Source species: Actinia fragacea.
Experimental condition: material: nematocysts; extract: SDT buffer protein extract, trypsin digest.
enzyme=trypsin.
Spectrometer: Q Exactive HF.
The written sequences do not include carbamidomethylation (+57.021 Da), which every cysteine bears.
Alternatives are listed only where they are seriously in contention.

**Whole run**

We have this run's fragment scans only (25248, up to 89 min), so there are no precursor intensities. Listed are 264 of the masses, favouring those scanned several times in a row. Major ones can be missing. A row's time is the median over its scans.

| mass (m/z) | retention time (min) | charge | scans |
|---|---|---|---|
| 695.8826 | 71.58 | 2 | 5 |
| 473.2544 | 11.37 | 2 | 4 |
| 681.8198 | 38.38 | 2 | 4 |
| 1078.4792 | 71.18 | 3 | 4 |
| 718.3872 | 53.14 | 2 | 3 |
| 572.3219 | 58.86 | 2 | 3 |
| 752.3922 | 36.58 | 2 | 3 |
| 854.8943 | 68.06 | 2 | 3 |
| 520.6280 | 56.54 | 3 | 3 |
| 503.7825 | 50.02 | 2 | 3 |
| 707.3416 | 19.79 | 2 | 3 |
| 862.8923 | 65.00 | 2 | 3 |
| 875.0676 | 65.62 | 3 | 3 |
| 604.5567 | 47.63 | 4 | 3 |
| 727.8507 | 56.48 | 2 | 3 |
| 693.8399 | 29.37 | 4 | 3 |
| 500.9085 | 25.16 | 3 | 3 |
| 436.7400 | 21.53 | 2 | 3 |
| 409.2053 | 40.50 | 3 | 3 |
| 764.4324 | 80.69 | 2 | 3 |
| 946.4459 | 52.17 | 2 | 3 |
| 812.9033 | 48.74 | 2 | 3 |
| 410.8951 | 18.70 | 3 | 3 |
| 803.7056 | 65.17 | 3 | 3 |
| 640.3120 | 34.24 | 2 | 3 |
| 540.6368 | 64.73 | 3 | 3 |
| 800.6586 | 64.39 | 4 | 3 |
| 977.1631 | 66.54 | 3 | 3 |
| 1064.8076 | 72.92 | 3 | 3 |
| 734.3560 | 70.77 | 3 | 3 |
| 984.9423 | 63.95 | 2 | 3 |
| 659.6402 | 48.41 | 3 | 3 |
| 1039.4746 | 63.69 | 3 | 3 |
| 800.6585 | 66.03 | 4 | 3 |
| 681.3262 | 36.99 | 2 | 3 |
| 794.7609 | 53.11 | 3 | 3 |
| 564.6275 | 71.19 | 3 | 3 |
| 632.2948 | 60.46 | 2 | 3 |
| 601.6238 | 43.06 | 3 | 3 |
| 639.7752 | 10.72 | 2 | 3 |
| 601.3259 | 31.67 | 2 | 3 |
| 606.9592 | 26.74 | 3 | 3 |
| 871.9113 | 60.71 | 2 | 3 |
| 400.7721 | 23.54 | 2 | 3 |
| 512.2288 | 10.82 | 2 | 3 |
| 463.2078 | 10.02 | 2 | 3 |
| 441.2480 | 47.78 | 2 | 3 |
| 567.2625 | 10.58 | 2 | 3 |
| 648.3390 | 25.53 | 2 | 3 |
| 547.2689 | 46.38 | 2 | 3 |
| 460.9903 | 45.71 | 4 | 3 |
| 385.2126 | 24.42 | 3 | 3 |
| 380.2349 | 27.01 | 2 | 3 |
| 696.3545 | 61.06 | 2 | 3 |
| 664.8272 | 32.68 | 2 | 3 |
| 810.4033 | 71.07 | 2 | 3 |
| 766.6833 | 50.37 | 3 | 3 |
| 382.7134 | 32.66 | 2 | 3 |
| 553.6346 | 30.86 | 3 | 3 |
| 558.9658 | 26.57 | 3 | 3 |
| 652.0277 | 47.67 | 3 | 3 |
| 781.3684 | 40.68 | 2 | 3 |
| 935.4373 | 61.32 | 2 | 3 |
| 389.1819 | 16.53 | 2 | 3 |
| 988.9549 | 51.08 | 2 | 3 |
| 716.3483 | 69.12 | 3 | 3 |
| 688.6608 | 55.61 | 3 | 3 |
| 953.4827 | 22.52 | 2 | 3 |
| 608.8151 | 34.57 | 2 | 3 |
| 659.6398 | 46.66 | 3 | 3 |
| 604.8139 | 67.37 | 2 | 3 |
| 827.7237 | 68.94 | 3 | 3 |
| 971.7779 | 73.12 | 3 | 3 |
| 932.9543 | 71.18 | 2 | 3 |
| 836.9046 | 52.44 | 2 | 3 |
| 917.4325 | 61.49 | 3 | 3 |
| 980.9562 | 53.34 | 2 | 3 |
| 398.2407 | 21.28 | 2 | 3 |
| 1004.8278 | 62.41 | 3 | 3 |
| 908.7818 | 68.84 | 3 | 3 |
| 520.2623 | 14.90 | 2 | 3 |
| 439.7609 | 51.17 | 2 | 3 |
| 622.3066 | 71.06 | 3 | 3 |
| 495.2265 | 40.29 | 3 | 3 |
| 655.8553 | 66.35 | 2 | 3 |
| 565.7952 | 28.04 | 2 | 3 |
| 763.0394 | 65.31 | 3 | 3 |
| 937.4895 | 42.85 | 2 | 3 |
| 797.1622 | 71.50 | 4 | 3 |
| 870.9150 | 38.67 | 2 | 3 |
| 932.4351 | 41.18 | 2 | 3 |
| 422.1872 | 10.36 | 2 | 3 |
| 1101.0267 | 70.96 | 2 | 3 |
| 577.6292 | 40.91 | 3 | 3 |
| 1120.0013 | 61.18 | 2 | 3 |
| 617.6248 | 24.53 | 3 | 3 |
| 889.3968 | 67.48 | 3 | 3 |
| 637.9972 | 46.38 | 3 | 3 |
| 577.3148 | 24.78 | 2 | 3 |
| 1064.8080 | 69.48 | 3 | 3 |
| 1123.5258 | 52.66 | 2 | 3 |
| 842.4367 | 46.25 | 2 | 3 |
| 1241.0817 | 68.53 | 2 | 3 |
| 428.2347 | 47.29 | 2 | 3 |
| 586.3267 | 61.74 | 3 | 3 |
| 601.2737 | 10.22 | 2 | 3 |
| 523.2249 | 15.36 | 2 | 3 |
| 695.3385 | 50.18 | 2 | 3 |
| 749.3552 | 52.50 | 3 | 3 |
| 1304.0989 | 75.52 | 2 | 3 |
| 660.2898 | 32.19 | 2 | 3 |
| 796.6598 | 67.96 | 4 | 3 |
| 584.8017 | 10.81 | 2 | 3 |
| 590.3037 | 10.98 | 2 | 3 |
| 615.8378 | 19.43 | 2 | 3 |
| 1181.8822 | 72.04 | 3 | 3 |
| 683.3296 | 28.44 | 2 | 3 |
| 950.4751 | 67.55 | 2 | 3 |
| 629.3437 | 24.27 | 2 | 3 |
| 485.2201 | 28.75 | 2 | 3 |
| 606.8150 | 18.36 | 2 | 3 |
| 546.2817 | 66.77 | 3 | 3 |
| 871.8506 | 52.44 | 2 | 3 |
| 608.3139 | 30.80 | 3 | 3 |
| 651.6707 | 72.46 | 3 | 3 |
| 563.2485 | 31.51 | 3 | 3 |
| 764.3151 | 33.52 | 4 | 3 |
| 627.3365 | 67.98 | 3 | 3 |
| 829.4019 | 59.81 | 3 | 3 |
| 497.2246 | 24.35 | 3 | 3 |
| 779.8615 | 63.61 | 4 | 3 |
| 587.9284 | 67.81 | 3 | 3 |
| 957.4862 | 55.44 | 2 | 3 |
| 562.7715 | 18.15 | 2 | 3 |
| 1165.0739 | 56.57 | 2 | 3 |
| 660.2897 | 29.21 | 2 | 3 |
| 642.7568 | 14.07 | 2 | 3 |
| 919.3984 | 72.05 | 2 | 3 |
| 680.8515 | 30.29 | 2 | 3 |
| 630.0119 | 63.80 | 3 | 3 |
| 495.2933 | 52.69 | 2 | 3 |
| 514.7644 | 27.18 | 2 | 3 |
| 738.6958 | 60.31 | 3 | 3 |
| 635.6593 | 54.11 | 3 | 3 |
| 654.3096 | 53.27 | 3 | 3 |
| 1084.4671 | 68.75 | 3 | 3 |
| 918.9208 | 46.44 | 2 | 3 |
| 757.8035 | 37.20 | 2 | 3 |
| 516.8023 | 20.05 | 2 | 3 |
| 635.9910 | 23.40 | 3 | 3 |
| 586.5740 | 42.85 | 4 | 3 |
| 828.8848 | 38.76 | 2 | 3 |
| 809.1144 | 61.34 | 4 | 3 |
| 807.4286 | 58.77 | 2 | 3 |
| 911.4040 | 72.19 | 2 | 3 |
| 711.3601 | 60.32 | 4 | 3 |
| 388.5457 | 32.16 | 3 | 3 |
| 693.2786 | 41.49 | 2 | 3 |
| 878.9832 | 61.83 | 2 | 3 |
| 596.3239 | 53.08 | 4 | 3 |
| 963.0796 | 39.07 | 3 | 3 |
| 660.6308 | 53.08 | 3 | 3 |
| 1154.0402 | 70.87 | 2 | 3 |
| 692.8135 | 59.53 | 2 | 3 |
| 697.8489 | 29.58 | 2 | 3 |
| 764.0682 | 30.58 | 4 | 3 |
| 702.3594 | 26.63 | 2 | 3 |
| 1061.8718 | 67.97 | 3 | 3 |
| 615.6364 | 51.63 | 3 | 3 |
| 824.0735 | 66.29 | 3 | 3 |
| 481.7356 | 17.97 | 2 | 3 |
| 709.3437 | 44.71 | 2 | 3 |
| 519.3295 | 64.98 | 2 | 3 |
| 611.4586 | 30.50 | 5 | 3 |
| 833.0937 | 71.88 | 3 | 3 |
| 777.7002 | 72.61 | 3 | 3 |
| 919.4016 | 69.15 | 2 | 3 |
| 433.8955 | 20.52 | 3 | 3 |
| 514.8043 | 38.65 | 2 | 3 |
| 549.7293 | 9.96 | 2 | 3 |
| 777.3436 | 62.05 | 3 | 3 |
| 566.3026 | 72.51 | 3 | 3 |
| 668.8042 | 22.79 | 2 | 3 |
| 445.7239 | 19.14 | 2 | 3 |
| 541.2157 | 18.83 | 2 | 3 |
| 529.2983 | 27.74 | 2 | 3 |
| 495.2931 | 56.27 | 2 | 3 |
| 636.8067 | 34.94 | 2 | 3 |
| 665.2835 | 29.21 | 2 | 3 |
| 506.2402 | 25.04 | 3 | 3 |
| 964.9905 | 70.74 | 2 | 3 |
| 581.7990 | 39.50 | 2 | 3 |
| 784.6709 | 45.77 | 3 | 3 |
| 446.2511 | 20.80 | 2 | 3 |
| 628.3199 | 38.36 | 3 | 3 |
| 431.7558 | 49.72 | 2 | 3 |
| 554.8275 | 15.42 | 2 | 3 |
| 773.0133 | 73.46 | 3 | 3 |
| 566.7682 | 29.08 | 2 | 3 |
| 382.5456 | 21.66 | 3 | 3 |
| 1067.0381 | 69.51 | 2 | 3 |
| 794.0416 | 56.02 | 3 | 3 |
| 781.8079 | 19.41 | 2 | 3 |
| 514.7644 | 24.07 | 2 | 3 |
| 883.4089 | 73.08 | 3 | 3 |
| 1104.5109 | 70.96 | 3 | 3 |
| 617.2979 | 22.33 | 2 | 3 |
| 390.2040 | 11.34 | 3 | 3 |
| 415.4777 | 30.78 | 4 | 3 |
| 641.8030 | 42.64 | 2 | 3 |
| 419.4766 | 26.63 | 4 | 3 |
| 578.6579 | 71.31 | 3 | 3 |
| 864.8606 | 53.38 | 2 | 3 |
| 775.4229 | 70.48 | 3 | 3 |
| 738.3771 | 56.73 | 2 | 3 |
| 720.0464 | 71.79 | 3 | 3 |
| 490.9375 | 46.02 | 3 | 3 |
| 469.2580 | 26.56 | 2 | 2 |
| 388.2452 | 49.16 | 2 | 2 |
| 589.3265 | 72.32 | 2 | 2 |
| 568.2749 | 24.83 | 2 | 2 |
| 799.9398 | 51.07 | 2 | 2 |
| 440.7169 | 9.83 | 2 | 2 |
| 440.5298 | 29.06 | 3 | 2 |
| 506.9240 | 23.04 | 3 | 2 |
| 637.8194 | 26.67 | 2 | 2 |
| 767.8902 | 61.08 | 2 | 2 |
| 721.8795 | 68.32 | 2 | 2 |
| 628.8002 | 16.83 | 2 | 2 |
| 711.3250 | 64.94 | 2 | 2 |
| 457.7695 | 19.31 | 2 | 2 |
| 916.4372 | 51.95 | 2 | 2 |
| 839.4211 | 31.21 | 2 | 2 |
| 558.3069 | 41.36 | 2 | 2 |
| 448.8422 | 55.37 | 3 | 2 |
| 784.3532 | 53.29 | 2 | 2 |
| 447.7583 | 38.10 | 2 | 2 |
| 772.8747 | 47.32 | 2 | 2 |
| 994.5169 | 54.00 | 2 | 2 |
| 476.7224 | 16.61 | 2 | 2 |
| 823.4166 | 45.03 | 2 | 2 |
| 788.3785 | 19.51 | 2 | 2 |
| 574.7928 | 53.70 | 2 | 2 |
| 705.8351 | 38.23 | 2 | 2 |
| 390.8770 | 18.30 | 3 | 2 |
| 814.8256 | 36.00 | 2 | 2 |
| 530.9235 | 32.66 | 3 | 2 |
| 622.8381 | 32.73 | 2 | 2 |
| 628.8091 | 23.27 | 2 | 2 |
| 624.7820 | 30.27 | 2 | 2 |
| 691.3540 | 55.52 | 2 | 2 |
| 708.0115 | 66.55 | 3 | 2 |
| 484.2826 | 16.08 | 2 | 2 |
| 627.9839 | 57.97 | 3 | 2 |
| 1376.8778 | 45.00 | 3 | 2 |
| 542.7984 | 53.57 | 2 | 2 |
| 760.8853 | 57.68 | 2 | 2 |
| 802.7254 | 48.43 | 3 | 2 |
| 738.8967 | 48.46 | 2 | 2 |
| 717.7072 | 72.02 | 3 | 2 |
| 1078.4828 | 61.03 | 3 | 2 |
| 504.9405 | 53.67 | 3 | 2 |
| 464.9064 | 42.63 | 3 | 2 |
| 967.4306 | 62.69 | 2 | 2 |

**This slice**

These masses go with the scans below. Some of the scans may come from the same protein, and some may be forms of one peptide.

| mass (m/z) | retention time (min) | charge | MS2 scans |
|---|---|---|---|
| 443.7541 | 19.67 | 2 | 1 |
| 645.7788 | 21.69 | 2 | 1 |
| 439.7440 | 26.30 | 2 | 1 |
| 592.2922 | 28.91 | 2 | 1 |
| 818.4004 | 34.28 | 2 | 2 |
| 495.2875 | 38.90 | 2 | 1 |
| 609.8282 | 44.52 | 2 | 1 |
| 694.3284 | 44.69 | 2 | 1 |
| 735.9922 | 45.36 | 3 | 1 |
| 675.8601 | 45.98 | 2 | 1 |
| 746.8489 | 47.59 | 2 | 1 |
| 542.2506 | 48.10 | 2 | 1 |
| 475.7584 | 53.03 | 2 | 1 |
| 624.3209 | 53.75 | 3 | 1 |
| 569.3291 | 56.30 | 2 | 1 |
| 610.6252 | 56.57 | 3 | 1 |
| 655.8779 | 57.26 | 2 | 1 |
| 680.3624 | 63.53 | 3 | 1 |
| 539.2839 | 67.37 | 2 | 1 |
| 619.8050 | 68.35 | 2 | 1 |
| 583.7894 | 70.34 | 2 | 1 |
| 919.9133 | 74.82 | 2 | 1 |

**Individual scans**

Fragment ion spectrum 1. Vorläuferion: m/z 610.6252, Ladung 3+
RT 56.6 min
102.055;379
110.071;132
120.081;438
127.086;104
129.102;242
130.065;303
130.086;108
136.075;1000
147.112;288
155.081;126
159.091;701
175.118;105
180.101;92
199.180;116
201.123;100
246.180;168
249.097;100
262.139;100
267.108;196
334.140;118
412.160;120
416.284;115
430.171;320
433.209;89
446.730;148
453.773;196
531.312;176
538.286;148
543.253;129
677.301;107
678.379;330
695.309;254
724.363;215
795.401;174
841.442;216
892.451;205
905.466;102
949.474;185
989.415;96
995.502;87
Annotation: 147.112 -> y1 +K, 262.139 -> y2 +D, 538.286 -> y4 +YL, 724.363 -> y5 +W, 795.401 -> y6 +A, 892.451 -> y7 +P, 446.730 -> y7++, 949.474 -> y8 +G, 695.309 -> b7, 129.102 -> y1-H2O, 130.086 -> y1-NH3, 677.301 -> b7-H2O, 127.086 -> internal GP-CO, 155.081 -> internal GP, 110.071 -> Imm-H, 136.075 -> Imm-Y, 159.091 -> Imm-W
Plausible peptides: {"IGHDNTGWGPAWYLDK": "99%"}
Likely interfering peptide: EHYLSTEEYFDAVVK, 3+, precursor 610.62. Ions: 246.180 -> y2, 267.108 -> b2, 416.284 -> y4, 430.171 -> b3, 531.312 -> y5, 543.253 -> b4, 678.379 -> y6, 841.442 -> y7, 989.415 -> b8

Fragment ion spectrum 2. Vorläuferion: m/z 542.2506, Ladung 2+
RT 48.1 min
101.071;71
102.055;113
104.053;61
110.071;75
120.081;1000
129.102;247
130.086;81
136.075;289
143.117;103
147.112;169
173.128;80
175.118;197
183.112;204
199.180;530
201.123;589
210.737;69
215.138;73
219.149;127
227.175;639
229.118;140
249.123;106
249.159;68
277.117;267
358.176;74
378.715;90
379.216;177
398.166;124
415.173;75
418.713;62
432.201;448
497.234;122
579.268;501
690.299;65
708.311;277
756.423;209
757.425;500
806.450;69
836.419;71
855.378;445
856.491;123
Annotation: 175.118 -> y1 +R, 432.201 -> y3 +PC, 579.268 -> y4 +F, 708.311 -> y5 +E, 855.378 -> y6 +F, 229.118 -> b2 +EV, 415.173 -> y3-NH3, 690.299 -> y5-H2O, 358.176 -> b3-H2O, 102.055 -> a1, 201.123 -> a2, 249.123 -> internal FE-CO, 277.117 -> internal FE, 120.081 -> Imm-F
Plausible peptides: {"EVFEFPCR": "99%"}

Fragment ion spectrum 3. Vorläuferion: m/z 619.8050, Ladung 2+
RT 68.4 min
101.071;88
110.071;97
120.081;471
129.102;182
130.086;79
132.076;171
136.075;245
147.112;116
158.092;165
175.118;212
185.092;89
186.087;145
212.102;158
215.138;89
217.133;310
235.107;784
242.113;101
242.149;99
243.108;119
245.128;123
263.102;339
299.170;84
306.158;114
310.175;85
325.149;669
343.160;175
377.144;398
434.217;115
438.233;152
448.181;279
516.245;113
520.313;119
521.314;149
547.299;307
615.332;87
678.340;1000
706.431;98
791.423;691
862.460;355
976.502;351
Annotation: 175.118 -> y1 +R, 306.158 -> y2 +M, 434.217 -> y3 +Q, 547.299 -> y4 +L, 678.340 -> y5 +M, 791.423 -> y6 +I, 862.460 -> y7 +A, 976.502 -> y8 +N, 263.102 -> b2 +DF, 377.144 -> b3 +N, 448.181 -> b4 +A, 158.092 -> y1-NH3, 235.107 -> a2, 186.087 -> internal NA, 242.149 -> internal LQ, 299.170 -> internal NAI, 101.071 -> Imm-Q, 120.081 -> Imm-F
Plausible peptides: {"DFNAIMLQMR": "99%"}

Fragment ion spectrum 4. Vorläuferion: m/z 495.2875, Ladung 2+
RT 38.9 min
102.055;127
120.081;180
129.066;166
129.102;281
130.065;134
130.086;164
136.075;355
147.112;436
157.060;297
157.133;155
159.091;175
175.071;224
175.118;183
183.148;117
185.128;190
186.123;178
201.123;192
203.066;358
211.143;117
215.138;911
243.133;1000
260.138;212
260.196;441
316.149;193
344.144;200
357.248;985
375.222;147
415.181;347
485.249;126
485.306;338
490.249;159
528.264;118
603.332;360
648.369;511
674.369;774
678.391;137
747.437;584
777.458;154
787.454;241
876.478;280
Annotation: 147.112 -> y1 +K, 260.196 -> y2 +L, 357.248 -> y3 +P, 485.306 -> y5 +GA, 648.369 -> y6 +Y, 747.437 -> y7 +V, 876.478 -> y8 +E, 243.133 -> b2 +IE, 129.102 -> y1-H2O, 130.086 -> y1-NH3, 215.138 -> a2, 129.066 -> internal GA, 183.148 -> internal PL-CO, 211.143 -> internal PL, 102.055 -> Imm-E, 136.075 -> Imm-Y
Plausible peptides: {"IEVYGAPLK": "99%"}
Likely interfering peptide: SDIALDDIK, 2+, precursor 495.26. Ions: 203.066 -> b2, 316.149 -> b3, 375.222 -> y3, 490.249 -> y4, 603.332 -> y5, 674.369 -> y6, 787.454 -> y7

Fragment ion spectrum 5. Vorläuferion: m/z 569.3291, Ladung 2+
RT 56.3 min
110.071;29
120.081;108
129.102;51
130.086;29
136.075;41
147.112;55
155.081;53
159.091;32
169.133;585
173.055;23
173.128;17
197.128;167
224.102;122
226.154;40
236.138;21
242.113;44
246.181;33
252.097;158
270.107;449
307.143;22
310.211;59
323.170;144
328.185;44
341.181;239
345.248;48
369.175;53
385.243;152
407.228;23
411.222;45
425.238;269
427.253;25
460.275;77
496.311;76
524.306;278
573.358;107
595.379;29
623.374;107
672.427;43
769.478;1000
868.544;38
Annotation: 147.112 -> y1 +K, 246.181 -> y2 +V, 345.248 -> y3 +V, 460.275 -> y4 +D, 573.358 -> y5 +I, 672.427 -> y6 +V, 769.478 -> y7 +P, 385.243 -> y7++, 868.544 -> y8 +V, 173.055 -> b2 +DG, 270.107 -> b3 +P, 369.175 -> b4 +V, 129.102 -> y1-H2O, 130.086 -> y1-NH3, 252.097 -> b3-H2O, 242.113 -> a3, 341.181 -> a4, 155.081 -> internal GP, 169.133 -> internal PV-CO, 197.128 -> internal PV, 310.211 -> internal PVI, 328.185 -> internal VID, 425.238 -> internal PVID, 427.253 -> internal VIDV, 524.306 -> internal PVIDV, 623.374 -> internal PVIDVV
Plausible peptides: {"DGPVPVIDVVK": "99%"}

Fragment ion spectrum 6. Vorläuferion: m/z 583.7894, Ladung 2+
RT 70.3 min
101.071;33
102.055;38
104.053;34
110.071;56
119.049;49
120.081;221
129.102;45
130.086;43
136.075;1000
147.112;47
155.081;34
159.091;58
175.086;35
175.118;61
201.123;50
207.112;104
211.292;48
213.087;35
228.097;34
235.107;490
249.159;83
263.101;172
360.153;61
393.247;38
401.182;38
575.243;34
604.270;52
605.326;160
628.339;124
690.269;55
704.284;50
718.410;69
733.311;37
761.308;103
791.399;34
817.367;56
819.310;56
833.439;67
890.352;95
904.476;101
Annotation: 147.112 -> y1 +K, 393.247 -> y3 +FV, 605.326 -> y5 +PD, 718.410 -> y6 +L, 833.439 -> y7 +D, 904.476 -> y8 +A, 263.101 -> b2 +DF, 129.102 -> y1-H2O, 130.086 -> y1-NH3, 235.107 -> a2, 360.153 -> internal PDF, 120.081 -> Imm-F
Plausible peptides: {"DFADLPDFVK": "99%"}

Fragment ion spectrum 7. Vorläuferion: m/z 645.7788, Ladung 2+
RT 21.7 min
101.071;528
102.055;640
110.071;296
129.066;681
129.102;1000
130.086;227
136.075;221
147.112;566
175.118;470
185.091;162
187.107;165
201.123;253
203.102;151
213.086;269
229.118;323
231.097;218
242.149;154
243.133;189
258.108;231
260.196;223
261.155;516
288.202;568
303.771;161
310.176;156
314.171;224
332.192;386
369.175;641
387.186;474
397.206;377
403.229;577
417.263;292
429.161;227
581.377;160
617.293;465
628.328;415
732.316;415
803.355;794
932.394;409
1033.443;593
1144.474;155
Annotation: 147.112 -> y1 +K, 310.176 -> y2 +Y, 397.206 -> y3 +S, 617.293 -> y5 +GY, 732.316 -> y6 +D, 803.355 -> y7 +A, 932.394 -> y8 +E, 1033.443 -> y9 +T, 129.066 -> b2 +GA, 258.108 -> b3 +E, 129.102 -> y1-H2O, 130.086 -> y1-NH3, 1144.474 -> y10-H2O, 101.071 -> a2, 102.055 -> Imm-E, 136.075 -> Imm-Y
Plausible peptides: {"GAETEADGYSYK": "99%"}

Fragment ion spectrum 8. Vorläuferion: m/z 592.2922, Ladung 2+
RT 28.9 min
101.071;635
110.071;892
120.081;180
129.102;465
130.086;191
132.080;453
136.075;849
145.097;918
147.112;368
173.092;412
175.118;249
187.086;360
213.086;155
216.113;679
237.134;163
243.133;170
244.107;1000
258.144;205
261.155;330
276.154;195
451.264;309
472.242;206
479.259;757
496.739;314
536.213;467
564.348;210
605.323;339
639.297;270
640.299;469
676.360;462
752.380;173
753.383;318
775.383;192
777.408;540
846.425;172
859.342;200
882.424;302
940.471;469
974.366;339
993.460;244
Annotation: 147.112 -> y1 +K, 276.154 -> y2 +E, 639.297 -> y5 +SFE, 752.380 -> y6 +I, 173.092 -> b2 +TA, 129.102 -> y1-H2O, 130.086 -> y1-NH3, 258.144 -> y2-H2O, 145.097 -> a2, 101.071 -> Imm-Q, 120.081 -> Imm-F, 640.299 -> y5 isotope, 753.383 -> y6 isotope
Plausible peptides: {"TAQEISFEEK at M+2": "90%"}

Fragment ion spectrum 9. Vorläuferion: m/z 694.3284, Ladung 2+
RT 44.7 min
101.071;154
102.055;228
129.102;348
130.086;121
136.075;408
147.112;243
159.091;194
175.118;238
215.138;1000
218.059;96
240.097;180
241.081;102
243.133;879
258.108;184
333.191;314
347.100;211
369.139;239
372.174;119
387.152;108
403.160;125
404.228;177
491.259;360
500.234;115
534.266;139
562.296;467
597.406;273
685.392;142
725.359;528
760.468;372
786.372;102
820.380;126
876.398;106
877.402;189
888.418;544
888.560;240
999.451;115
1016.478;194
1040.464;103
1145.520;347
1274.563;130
Annotation: 147.112 -> y1 +K, 333.191 -> y2 +W, 404.228 -> y3 +A, 491.259 -> y4 +S, 562.296 -> y5 +A, 725.359 -> y6 +Y, 888.418 -> y7 +Y, 1016.478 -> y8 +Q, 1145.520 -> y9 +E, 1274.563 -> y10 +E, 243.133 -> b2 +LE, 372.174 -> b3 +E, 500.234 -> b4 +Q, 129.102 -> y1-H2O, 130.086 -> y1-NH3, 999.451 -> y8-NH3, 215.138 -> a2, 240.097 -> internal EQ-H2O, 258.108 -> internal EQ, 369.139 -> internal EEQ-H2O, 387.152 -> internal EEQ, 101.071 -> Imm-Q, 102.055 -> Imm-E, 136.075 -> Imm-Y, 159.091 -> Imm-W
Plausible peptides: {"LEEQYYASAWK": "99%"}

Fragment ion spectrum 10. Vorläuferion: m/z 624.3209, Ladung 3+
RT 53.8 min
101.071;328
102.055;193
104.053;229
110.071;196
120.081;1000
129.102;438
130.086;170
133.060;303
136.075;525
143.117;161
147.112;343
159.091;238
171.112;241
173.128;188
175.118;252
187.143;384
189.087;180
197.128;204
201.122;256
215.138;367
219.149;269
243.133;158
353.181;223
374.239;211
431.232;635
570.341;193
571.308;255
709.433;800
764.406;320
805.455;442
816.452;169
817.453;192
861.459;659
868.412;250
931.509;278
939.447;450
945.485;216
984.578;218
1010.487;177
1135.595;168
Annotation: 147.112 -> y1 +K, 374.239 -> y3 +LN, 764.406 -> y6 +GWF, 861.459 -> y7 +P, 431.232 -> y7++, 215.138 -> b2 +IT, 868.412 -> b9, 939.447 -> b10 +A, 1010.487 -> b11 +A, 129.102 -> y1-H2O, 130.086 -> y1-NH3, 197.128 -> b2-H2O, 187.143 -> a2, 143.117 -> internal IG-CO, 171.112 -> internal IG, 110.071 -> Imm-H, 120.081 -> Imm-F, 159.091 -> Imm-W
Plausible peptides: {"ITIGH(ox)DSAGAAPGWFLNK": "35%"}

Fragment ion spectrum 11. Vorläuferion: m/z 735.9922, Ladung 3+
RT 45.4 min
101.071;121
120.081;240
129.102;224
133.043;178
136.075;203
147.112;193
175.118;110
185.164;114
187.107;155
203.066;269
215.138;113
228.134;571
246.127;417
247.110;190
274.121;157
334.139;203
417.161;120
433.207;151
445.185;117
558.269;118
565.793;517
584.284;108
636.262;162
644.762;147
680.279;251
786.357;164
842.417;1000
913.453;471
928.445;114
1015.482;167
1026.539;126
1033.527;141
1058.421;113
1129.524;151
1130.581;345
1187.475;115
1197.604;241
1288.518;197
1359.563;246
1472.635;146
Annotation: 147.112 -> y1 +K, 636.262 -> y5, 1058.421 -> y9, 1187.475 -> y10 +E, 1288.518 -> y11 +T, 644.762 -> y11++, 1359.563 -> y12 +A, 680.279 -> y12++, 1472.635 -> y13 +I, 786.357 -> y14++ +V, 203.066 -> b2 +SD, 417.161 -> b4 +VD, 129.102 -> y1-H2O, 334.139 -> internal DAF, 433.207 -> internal VDAF, 120.081 -> Imm-F, 133.043 -> Imm-C(cam)
Plausible peptides: {"SDVDAFVIATENGNHEECAK": "99%"}

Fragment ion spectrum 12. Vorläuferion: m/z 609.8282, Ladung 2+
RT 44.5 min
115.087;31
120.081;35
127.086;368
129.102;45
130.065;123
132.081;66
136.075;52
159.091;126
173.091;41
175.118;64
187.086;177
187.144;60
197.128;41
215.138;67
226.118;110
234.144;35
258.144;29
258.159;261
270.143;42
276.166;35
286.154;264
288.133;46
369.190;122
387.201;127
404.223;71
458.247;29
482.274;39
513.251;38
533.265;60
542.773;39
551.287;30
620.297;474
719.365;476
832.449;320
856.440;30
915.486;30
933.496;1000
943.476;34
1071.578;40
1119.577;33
Annotation: 175.118 -> y1 +R, 276.166 -> y2 +T, 404.223 -> y3 +Q, 533.265 -> y4 +E, 620.297 -> y5 +S, 719.365 -> y6 +V, 832.449 -> y7 +L, 933.496 -> y8 +T, 1119.577 -> y9 +W, 286.154 -> b2 +VW, 387.201 -> b3 +T, 943.476 -> b8, 915.486 -> y8-H2O, 458.247 -> y8-H2O++, 551.287 -> y9-H2O++, 369.190 -> b3-H2O, 482.274 -> b4-H2O, 258.159 -> a2, 187.144 -> internal TL-CO, 197.128 -> internal TL-H2O, 215.138 -> internal TL, 288.133 -> internal WT, 159.091 -> Imm-W
Plausible peptides: {"VWTLVSEQTR": "99%"}

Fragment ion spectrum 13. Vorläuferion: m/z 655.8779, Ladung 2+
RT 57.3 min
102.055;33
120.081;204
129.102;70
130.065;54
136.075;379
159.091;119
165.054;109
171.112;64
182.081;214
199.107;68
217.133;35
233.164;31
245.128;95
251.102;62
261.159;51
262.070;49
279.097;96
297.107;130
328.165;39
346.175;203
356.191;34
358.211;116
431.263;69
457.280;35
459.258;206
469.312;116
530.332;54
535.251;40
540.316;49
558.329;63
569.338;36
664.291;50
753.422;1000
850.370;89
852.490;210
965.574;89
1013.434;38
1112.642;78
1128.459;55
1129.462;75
Annotation: 569.338 -> y5, 753.422 -> y7 +PS, 852.490 -> y8 +V, 965.574 -> y9 +L, 1112.642 -> y10 +F, 199.107 -> b2 +TP, 346.175 -> b3 +F, 459.258 -> b4 +L, 558.329 -> b5 +V, 356.191 -> y3-NH3, 328.165 -> b3-H2O, 540.316 -> b5-H2O, 171.112 -> a2, 431.263 -> a4, 530.332 -> a5, 217.133 -> internal PF-CO, 233.164 -> internal FL-CO, 245.128 -> internal PF, 261.159 -> internal FL, 358.211 -> internal PFL, 457.280 -> internal PFLV, 120.081 -> Imm-F
Plausible peptides: {"TPFLVPSPVPTR": "90%"}

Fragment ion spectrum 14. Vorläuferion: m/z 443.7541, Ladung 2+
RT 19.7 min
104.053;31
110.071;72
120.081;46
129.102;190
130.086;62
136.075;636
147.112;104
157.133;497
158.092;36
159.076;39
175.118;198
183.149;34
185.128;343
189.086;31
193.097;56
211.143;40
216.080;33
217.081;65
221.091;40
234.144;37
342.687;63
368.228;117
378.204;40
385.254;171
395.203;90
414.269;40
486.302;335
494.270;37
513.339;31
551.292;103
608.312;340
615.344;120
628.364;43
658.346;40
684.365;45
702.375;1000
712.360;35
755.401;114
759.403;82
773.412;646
Annotation: 175.118 -> y1 +R, 385.254 -> y3 +PL, 486.302 -> y4 +T, 615.344 -> y5 +E, 702.375 -> y6 +S, 773.412 -> y7 +A, 185.128 -> b2 +IA, 158.092 -> y1-NH3, 368.228 -> y3-NH3, 684.365 -> y6-H2O, 342.687 -> y6-H2O++, 755.401 -> y7-H2O, 378.204 -> y7-H2O++, 157.133 -> a2, 159.076 -> internal AS, 183.149 -> internal PL-CO, 189.086 -> internal SE-CO, 211.143 -> internal PL, 217.081 -> internal SE
Plausible peptides: {"IASETPLR": "99%"}

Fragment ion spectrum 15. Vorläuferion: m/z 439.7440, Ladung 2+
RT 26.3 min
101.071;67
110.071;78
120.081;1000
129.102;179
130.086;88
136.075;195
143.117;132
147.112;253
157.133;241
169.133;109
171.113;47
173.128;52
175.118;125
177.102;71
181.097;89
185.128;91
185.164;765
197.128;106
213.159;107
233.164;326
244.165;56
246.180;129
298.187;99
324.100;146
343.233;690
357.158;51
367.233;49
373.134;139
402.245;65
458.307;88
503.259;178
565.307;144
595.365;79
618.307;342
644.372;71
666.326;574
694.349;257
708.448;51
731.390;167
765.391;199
Annotation: 147.112 -> y1 +K, 246.180 -> y2 +V, 343.233 -> y3 +P, 503.259 -> y4 +C, 666.326 -> y5 +Y, 765.391 -> y6 +V, 213.159 -> b2 +LV, 129.102 -> y1-H2O, 130.086 -> y1-NH3, 185.164 -> a2, 169.133 -> internal PV-CO, 197.128 -> internal PV, 324.100 -> internal YC, 357.158 -> internal CPV, 136.075 -> Imm-Y
Plausible peptides: {"LVYCPVK": "99%"}

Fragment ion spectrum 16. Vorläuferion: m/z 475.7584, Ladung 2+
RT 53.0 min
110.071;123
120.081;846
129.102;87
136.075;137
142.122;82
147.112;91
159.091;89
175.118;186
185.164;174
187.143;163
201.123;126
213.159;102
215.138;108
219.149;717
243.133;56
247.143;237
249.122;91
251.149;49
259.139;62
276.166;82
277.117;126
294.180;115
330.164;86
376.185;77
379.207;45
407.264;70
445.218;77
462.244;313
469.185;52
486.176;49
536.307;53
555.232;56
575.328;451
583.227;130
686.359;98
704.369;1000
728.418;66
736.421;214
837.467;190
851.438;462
Annotation: 175.118 -> y1 +R, 276.166 -> y2 +T, 462.244 -> y3 +W, 575.328 -> y4 +I, 704.369 -> y5 +E, 851.438 -> y6 +F, 247.143 -> b2 +VF, 376.185 -> b3 +E, 259.139 -> y2-NH3, 445.218 -> y3-NH3, 686.359 -> y5-H2O, 219.149 -> a2, 215.138 -> internal EI-CO, 243.133 -> internal EI, 249.122 -> internal FE-CO, 277.117 -> internal FE, 120.081 -> Imm-F, 159.091 -> Imm-W
Plausible peptides: {"VFEIWTR": "99%"}

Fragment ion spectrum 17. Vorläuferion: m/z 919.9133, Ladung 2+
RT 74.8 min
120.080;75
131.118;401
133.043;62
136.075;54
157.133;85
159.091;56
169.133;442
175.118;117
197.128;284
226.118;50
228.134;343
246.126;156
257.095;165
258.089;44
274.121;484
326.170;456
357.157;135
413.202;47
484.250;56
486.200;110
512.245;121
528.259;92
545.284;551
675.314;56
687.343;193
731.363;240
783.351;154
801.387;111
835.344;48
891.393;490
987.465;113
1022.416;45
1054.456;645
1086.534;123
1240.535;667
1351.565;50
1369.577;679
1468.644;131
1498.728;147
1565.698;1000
Annotation: 175.118 -> y1 +R, 545.284 -> y4 +PCL, 731.363 -> y5 +W, 891.393 -> y6 +C, 1054.456 -> y7 +Y, 1240.535 -> y8 +W, 1369.577 -> y9 +E, 1468.644 -> y10 +V, 1565.698 -> y11 +P, 783.351 -> y11++, 274.121 -> b2 +IC, 528.259 -> y4-NH3, 1351.565 -> y9-H2O, 246.126 -> a2, 169.133 -> internal PV-CO, 197.128 -> internal PV, 258.089 -> internal CP, 326.170 -> internal PVE, 357.157 -> internal CPV, 486.200 -> internal CPVE, 512.245 -> internal PVEW, 675.314 -> internal PVEWY, 835.344 -> internal PVEWYC, 133.043 -> Imm-C(cam), 136.075 -> Imm-Y, 159.091 -> Imm-W
Plausible peptides: {"ICPVEWYCWPCLR": "99%"}

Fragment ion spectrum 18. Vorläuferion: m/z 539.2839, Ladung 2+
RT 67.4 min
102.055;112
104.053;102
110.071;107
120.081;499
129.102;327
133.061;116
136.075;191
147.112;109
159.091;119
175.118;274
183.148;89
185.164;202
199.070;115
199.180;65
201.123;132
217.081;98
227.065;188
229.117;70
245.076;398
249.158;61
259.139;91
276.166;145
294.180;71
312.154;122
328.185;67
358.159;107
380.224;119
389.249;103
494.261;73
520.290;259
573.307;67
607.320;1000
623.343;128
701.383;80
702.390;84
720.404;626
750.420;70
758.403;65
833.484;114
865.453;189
Annotation: 175.118 -> y1 +R, 276.166 -> y2 +T, 389.249 -> y3 +I, 520.290 -> y4 +M, 607.320 -> y5 +S, 720.404 -> y6 +L, 833.484 -> y7 +I, 245.076 -> b2 +ED, 358.159 -> b3 +I, 259.139 -> y2-NH3, 702.390 -> y6-H2O, 227.065 -> b2-H2O, 102.055 -> a1, 217.081 -> a2, 201.123 -> internal LS, 229.117 -> internal DI, 104.053 -> Imm-M
Plausible peptides: {"EDILSMITR": "75%", "EDLLSMLTR": "25%"}
I/L variants: identical fragment masses.

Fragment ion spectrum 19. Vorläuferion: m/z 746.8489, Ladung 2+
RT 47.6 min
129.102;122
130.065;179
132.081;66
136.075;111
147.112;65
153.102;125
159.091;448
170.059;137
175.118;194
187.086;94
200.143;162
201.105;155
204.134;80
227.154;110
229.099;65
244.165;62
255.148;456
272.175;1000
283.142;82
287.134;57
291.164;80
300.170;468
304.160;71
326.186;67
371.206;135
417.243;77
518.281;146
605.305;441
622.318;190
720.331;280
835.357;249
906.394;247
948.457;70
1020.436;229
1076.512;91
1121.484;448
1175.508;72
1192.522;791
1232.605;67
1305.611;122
Annotation: 175.118 -> y1 +R, 304.160 -> y2 +E, 417.243 -> y3 +I, 605.305 -> y5 +GM, 720.331 -> y6 +D, 835.357 -> y7 +D, 906.394 -> y8 +A, 1020.436 -> y9 +N, 1121.484 -> y10 +T, 1192.522 -> y11 +A, 1305.611 -> y12 +L, 300.170 -> b2 +WL, 371.206 -> b3 +A, 287.134 -> y2-NH3, 272.175 -> a2, 159.091 -> Imm-W
Plausible peptides: {"WLATNADDGMIER at M+1": "99%"}

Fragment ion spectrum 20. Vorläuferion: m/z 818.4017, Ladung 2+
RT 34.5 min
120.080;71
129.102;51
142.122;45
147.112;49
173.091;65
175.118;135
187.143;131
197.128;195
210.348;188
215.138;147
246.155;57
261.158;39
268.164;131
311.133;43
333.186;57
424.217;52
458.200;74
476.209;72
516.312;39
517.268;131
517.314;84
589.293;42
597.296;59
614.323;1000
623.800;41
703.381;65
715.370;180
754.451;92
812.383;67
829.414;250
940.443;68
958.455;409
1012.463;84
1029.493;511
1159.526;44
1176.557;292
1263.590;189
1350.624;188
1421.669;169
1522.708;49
Annotation: 175.118 -> y1 +R, 246.155 -> y2 +A, 333.186 -> y3 +S, 517.268 -> y5 +PS, 614.323 -> y6 +P, 715.370 -> y7 +T, 829.414 -> y8 +N, 958.455 -> y9 +E, 1029.493 -> y10 +A, 1176.557 -> y11 +F, 1263.590 -> y12 +S, 1350.624 -> y13 +S, 1421.669 -> y14 +A, 1522.708 -> y15 +T, 215.138 -> b2 +IT, 597.296 -> y6-NH3, 812.383 -> y8-NH3, 940.443 -> y9-H2O, 1012.463 -> y10-NH3, 1159.526 -> y11-NH3, 197.128 -> b2-H2O, 268.164 -> b3-H2O, 589.293 -> b6-H2O, 187.143 -> a2, 173.091 -> internal TA, 120.080 -> Imm-F
Plausible peptides: {"ITASSFAENTPPSSAR": "99%"}

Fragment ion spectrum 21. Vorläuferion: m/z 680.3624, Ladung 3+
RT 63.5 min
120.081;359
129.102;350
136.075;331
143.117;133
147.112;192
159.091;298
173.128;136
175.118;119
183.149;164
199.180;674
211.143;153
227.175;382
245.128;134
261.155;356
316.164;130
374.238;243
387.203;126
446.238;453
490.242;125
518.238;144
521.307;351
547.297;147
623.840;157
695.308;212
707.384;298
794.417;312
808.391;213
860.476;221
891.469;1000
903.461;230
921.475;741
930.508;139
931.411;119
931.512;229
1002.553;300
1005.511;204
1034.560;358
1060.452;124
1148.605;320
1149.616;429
Annotation: 147.112 -> y1 +K, 261.155 -> y2 +N, 374.238 -> y3 +L, 521.307 -> y4 +F, 707.384 -> y5 +W, 794.417 -> y6 +S, 891.469 -> y7 +P, 446.238 -> y7++, 1005.511 -> y8 +N, 227.175 -> b2 +II, 921.475 -> b9, 1034.560 -> b10 +L, 1148.605 -> b11 +N, 129.102 -> y1-H2O, 903.461 -> b9-H2O, 199.180 -> a2, 518.238 -> internal PSWF, 120.081 -> Imm-F, 159.091 -> Imm-W, 1149.616 -> b11 isotope
Plausible peptides: {"IIIAHDNSGLNPSWFLNK": "99%"}

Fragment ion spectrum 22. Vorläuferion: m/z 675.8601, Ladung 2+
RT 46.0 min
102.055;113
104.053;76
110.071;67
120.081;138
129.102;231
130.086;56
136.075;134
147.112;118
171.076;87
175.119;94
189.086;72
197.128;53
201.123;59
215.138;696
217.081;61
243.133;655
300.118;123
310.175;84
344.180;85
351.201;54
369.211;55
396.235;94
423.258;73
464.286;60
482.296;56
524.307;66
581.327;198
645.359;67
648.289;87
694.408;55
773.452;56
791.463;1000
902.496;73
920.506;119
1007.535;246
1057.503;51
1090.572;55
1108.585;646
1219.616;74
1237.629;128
Annotation: 147.112 -> y1 +K, 310.175 -> y2 +Y, 423.258 -> y3 +L, 524.307 -> y4 +T, 581.327 -> y5 +G, 694.408 -> y6 +L, 791.463 -> y7 +P, 396.235 -> y7++, 920.506 -> y8 +E, 1007.535 -> y9 +S, 1108.585 -> y10 +T, 1237.629 -> y11 +E, 243.133 -> b2 +IE, 344.180 -> b3 +T, 129.102 -> y1-H2O, 130.086 -> y1-NH3, 773.452 -> y7-H2O, 902.496 -> y8-H2O, 1090.572 -> y10-H2O, 1219.616 -> y11-H2O, 215.138 -> a2, 171.076 -> internal TS-H2O, 189.086 -> internal TS, 217.081 -> internal SE, 369.211 -> internal PLGT, 482.296 -> internal PLGTL, 645.359 -> internal PLGTLY, 102.055 -> Imm-E, 136.075 -> Imm-Y
Plausible peptides: {"IETSEPLGTLYK": "99%"}

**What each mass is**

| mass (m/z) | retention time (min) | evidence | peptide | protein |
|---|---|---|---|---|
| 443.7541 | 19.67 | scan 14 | IASETPLR | Calcium-regulated heat stable protein 1-like (A0A6P8HT92) |
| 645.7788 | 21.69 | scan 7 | GAETEADGYSYK | Uncharacterized protein LOC116306425 isoform X1 (A0A6P8IYU9) |
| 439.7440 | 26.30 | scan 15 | LVYCPVK | Uncharacterized protein LOC116306425 isoform X1 (A0A6P8IYU9) |
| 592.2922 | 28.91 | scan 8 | TAQEISFEEK at M+2 | Uncharacterized protein LOC116306425 isoform X1 (A0A6P8IYU9) |
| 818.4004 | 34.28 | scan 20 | ITASSFAENTPPSSAR | Uncharacterized protein LOC116306425 isoform X1 (A0A6P8IYU9) |
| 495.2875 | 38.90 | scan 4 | IEVYGAPLK | Uncharacterized protein LOC116306425 isoform X1 (A0A6P8IYU9) |
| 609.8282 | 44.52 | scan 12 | VWTLVSEQTR | Large ribosomal subunit protein uL15 (A0A6P8HX90) |
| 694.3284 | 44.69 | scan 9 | LEEQYYASAWK | Uncharacterized protein LOC116306425 isoform X1 (A0A6P8IYU9) |
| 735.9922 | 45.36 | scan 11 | SDVDAFVIATENGNHEECAK | Biliverdin reductase A-like (A0A6P8HCP8) |
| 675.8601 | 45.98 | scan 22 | IETSEPLGTLYK | Uncharacterized protein LOC116306425 isoform X1 (A0A6P8IYU9) |
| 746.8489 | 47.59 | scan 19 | WLATNADDGMIER at M+1 | Uncharacterized protein LOC116306425 isoform X1 (A0A6P8IYU9) |
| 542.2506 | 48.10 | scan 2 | EVFEFPCR | a variant or close relative of Uncharacterized protein LOC116306425 isoform X1 (A0A6P8IYU9) |
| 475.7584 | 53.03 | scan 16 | VFEIWTR | Uncharacterized protein LOC116306425 isoform X1 (A0A6P8IYU9) |
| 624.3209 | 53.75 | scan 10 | ITIGH(ox)DSAGAAPGWFLNK (only a guess) | Uncharacterized protein LOC116306425 isoform X1 (A0A6P8IYU9), if the peptide is right |
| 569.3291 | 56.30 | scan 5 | DGPVPVIDVVK | Large ribosomal subunit protein uL15 (A0A6P8HX90) |
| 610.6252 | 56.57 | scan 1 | IGHDNTGWGPAWYLDK | Uncharacterized protein LOC116306425 isoform X1 (A0A6P8IYU9) |
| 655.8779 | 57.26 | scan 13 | TPFLVPSPVPTR | Calcium-regulated heat stable protein 1-like (A0A6P8HT92) |
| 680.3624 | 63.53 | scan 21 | IIIAHDNSGLNPSWFLNK | a variant or close relative of Uncharacterized protein LOC116306425 isoform X1 (A0A6P8IYU9) |
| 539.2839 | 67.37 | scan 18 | EDILSMITR (I or L uncertain) | Caspase-8 (A0A6P8HZ29) |
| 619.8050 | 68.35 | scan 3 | DFNAIMLQMR | Uncharacterized protein LOC116306425 isoform X1 (A0A6P8IYU9) |
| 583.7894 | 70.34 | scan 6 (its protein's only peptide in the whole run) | DFADLPDFVK | Lon protease homolog, mitochondrial (A0A6P8I8X5) (rests on one peptide) |
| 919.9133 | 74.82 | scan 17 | ICPVEWYCWPCLR | Uncharacterized protein LOC116306425 isoform X1 (A0A6P8IYU9) |

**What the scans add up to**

- Scans 1, 2, 3, 4, 7, 8, 9, 15, 16, 17, 19, 20, 21 and 22: 14 peptides of Uncharacterized protein LOC116306425 isoform X1 (LOC116306425, A0A6P8IYU9, Actinia tenebrosa) or of its close relatives. Scan 10 may belong here too.
- Scans 5 and 12: 2 peptides of Large ribosomal subunit protein uL15 (LOC116293850, A0A6P8HX90, Actinia tenebrosa). These scans cover residues 78-87 and 95-105 of its 148 residues.
- Scans 13 and 14: 2 peptides of Calcium-regulated heat stable protein 1-like (LOC116295068, A0A6P8HT92, Actinia tenebrosa). These scans cover residues 40-51 and 61-68 of its 147 residues.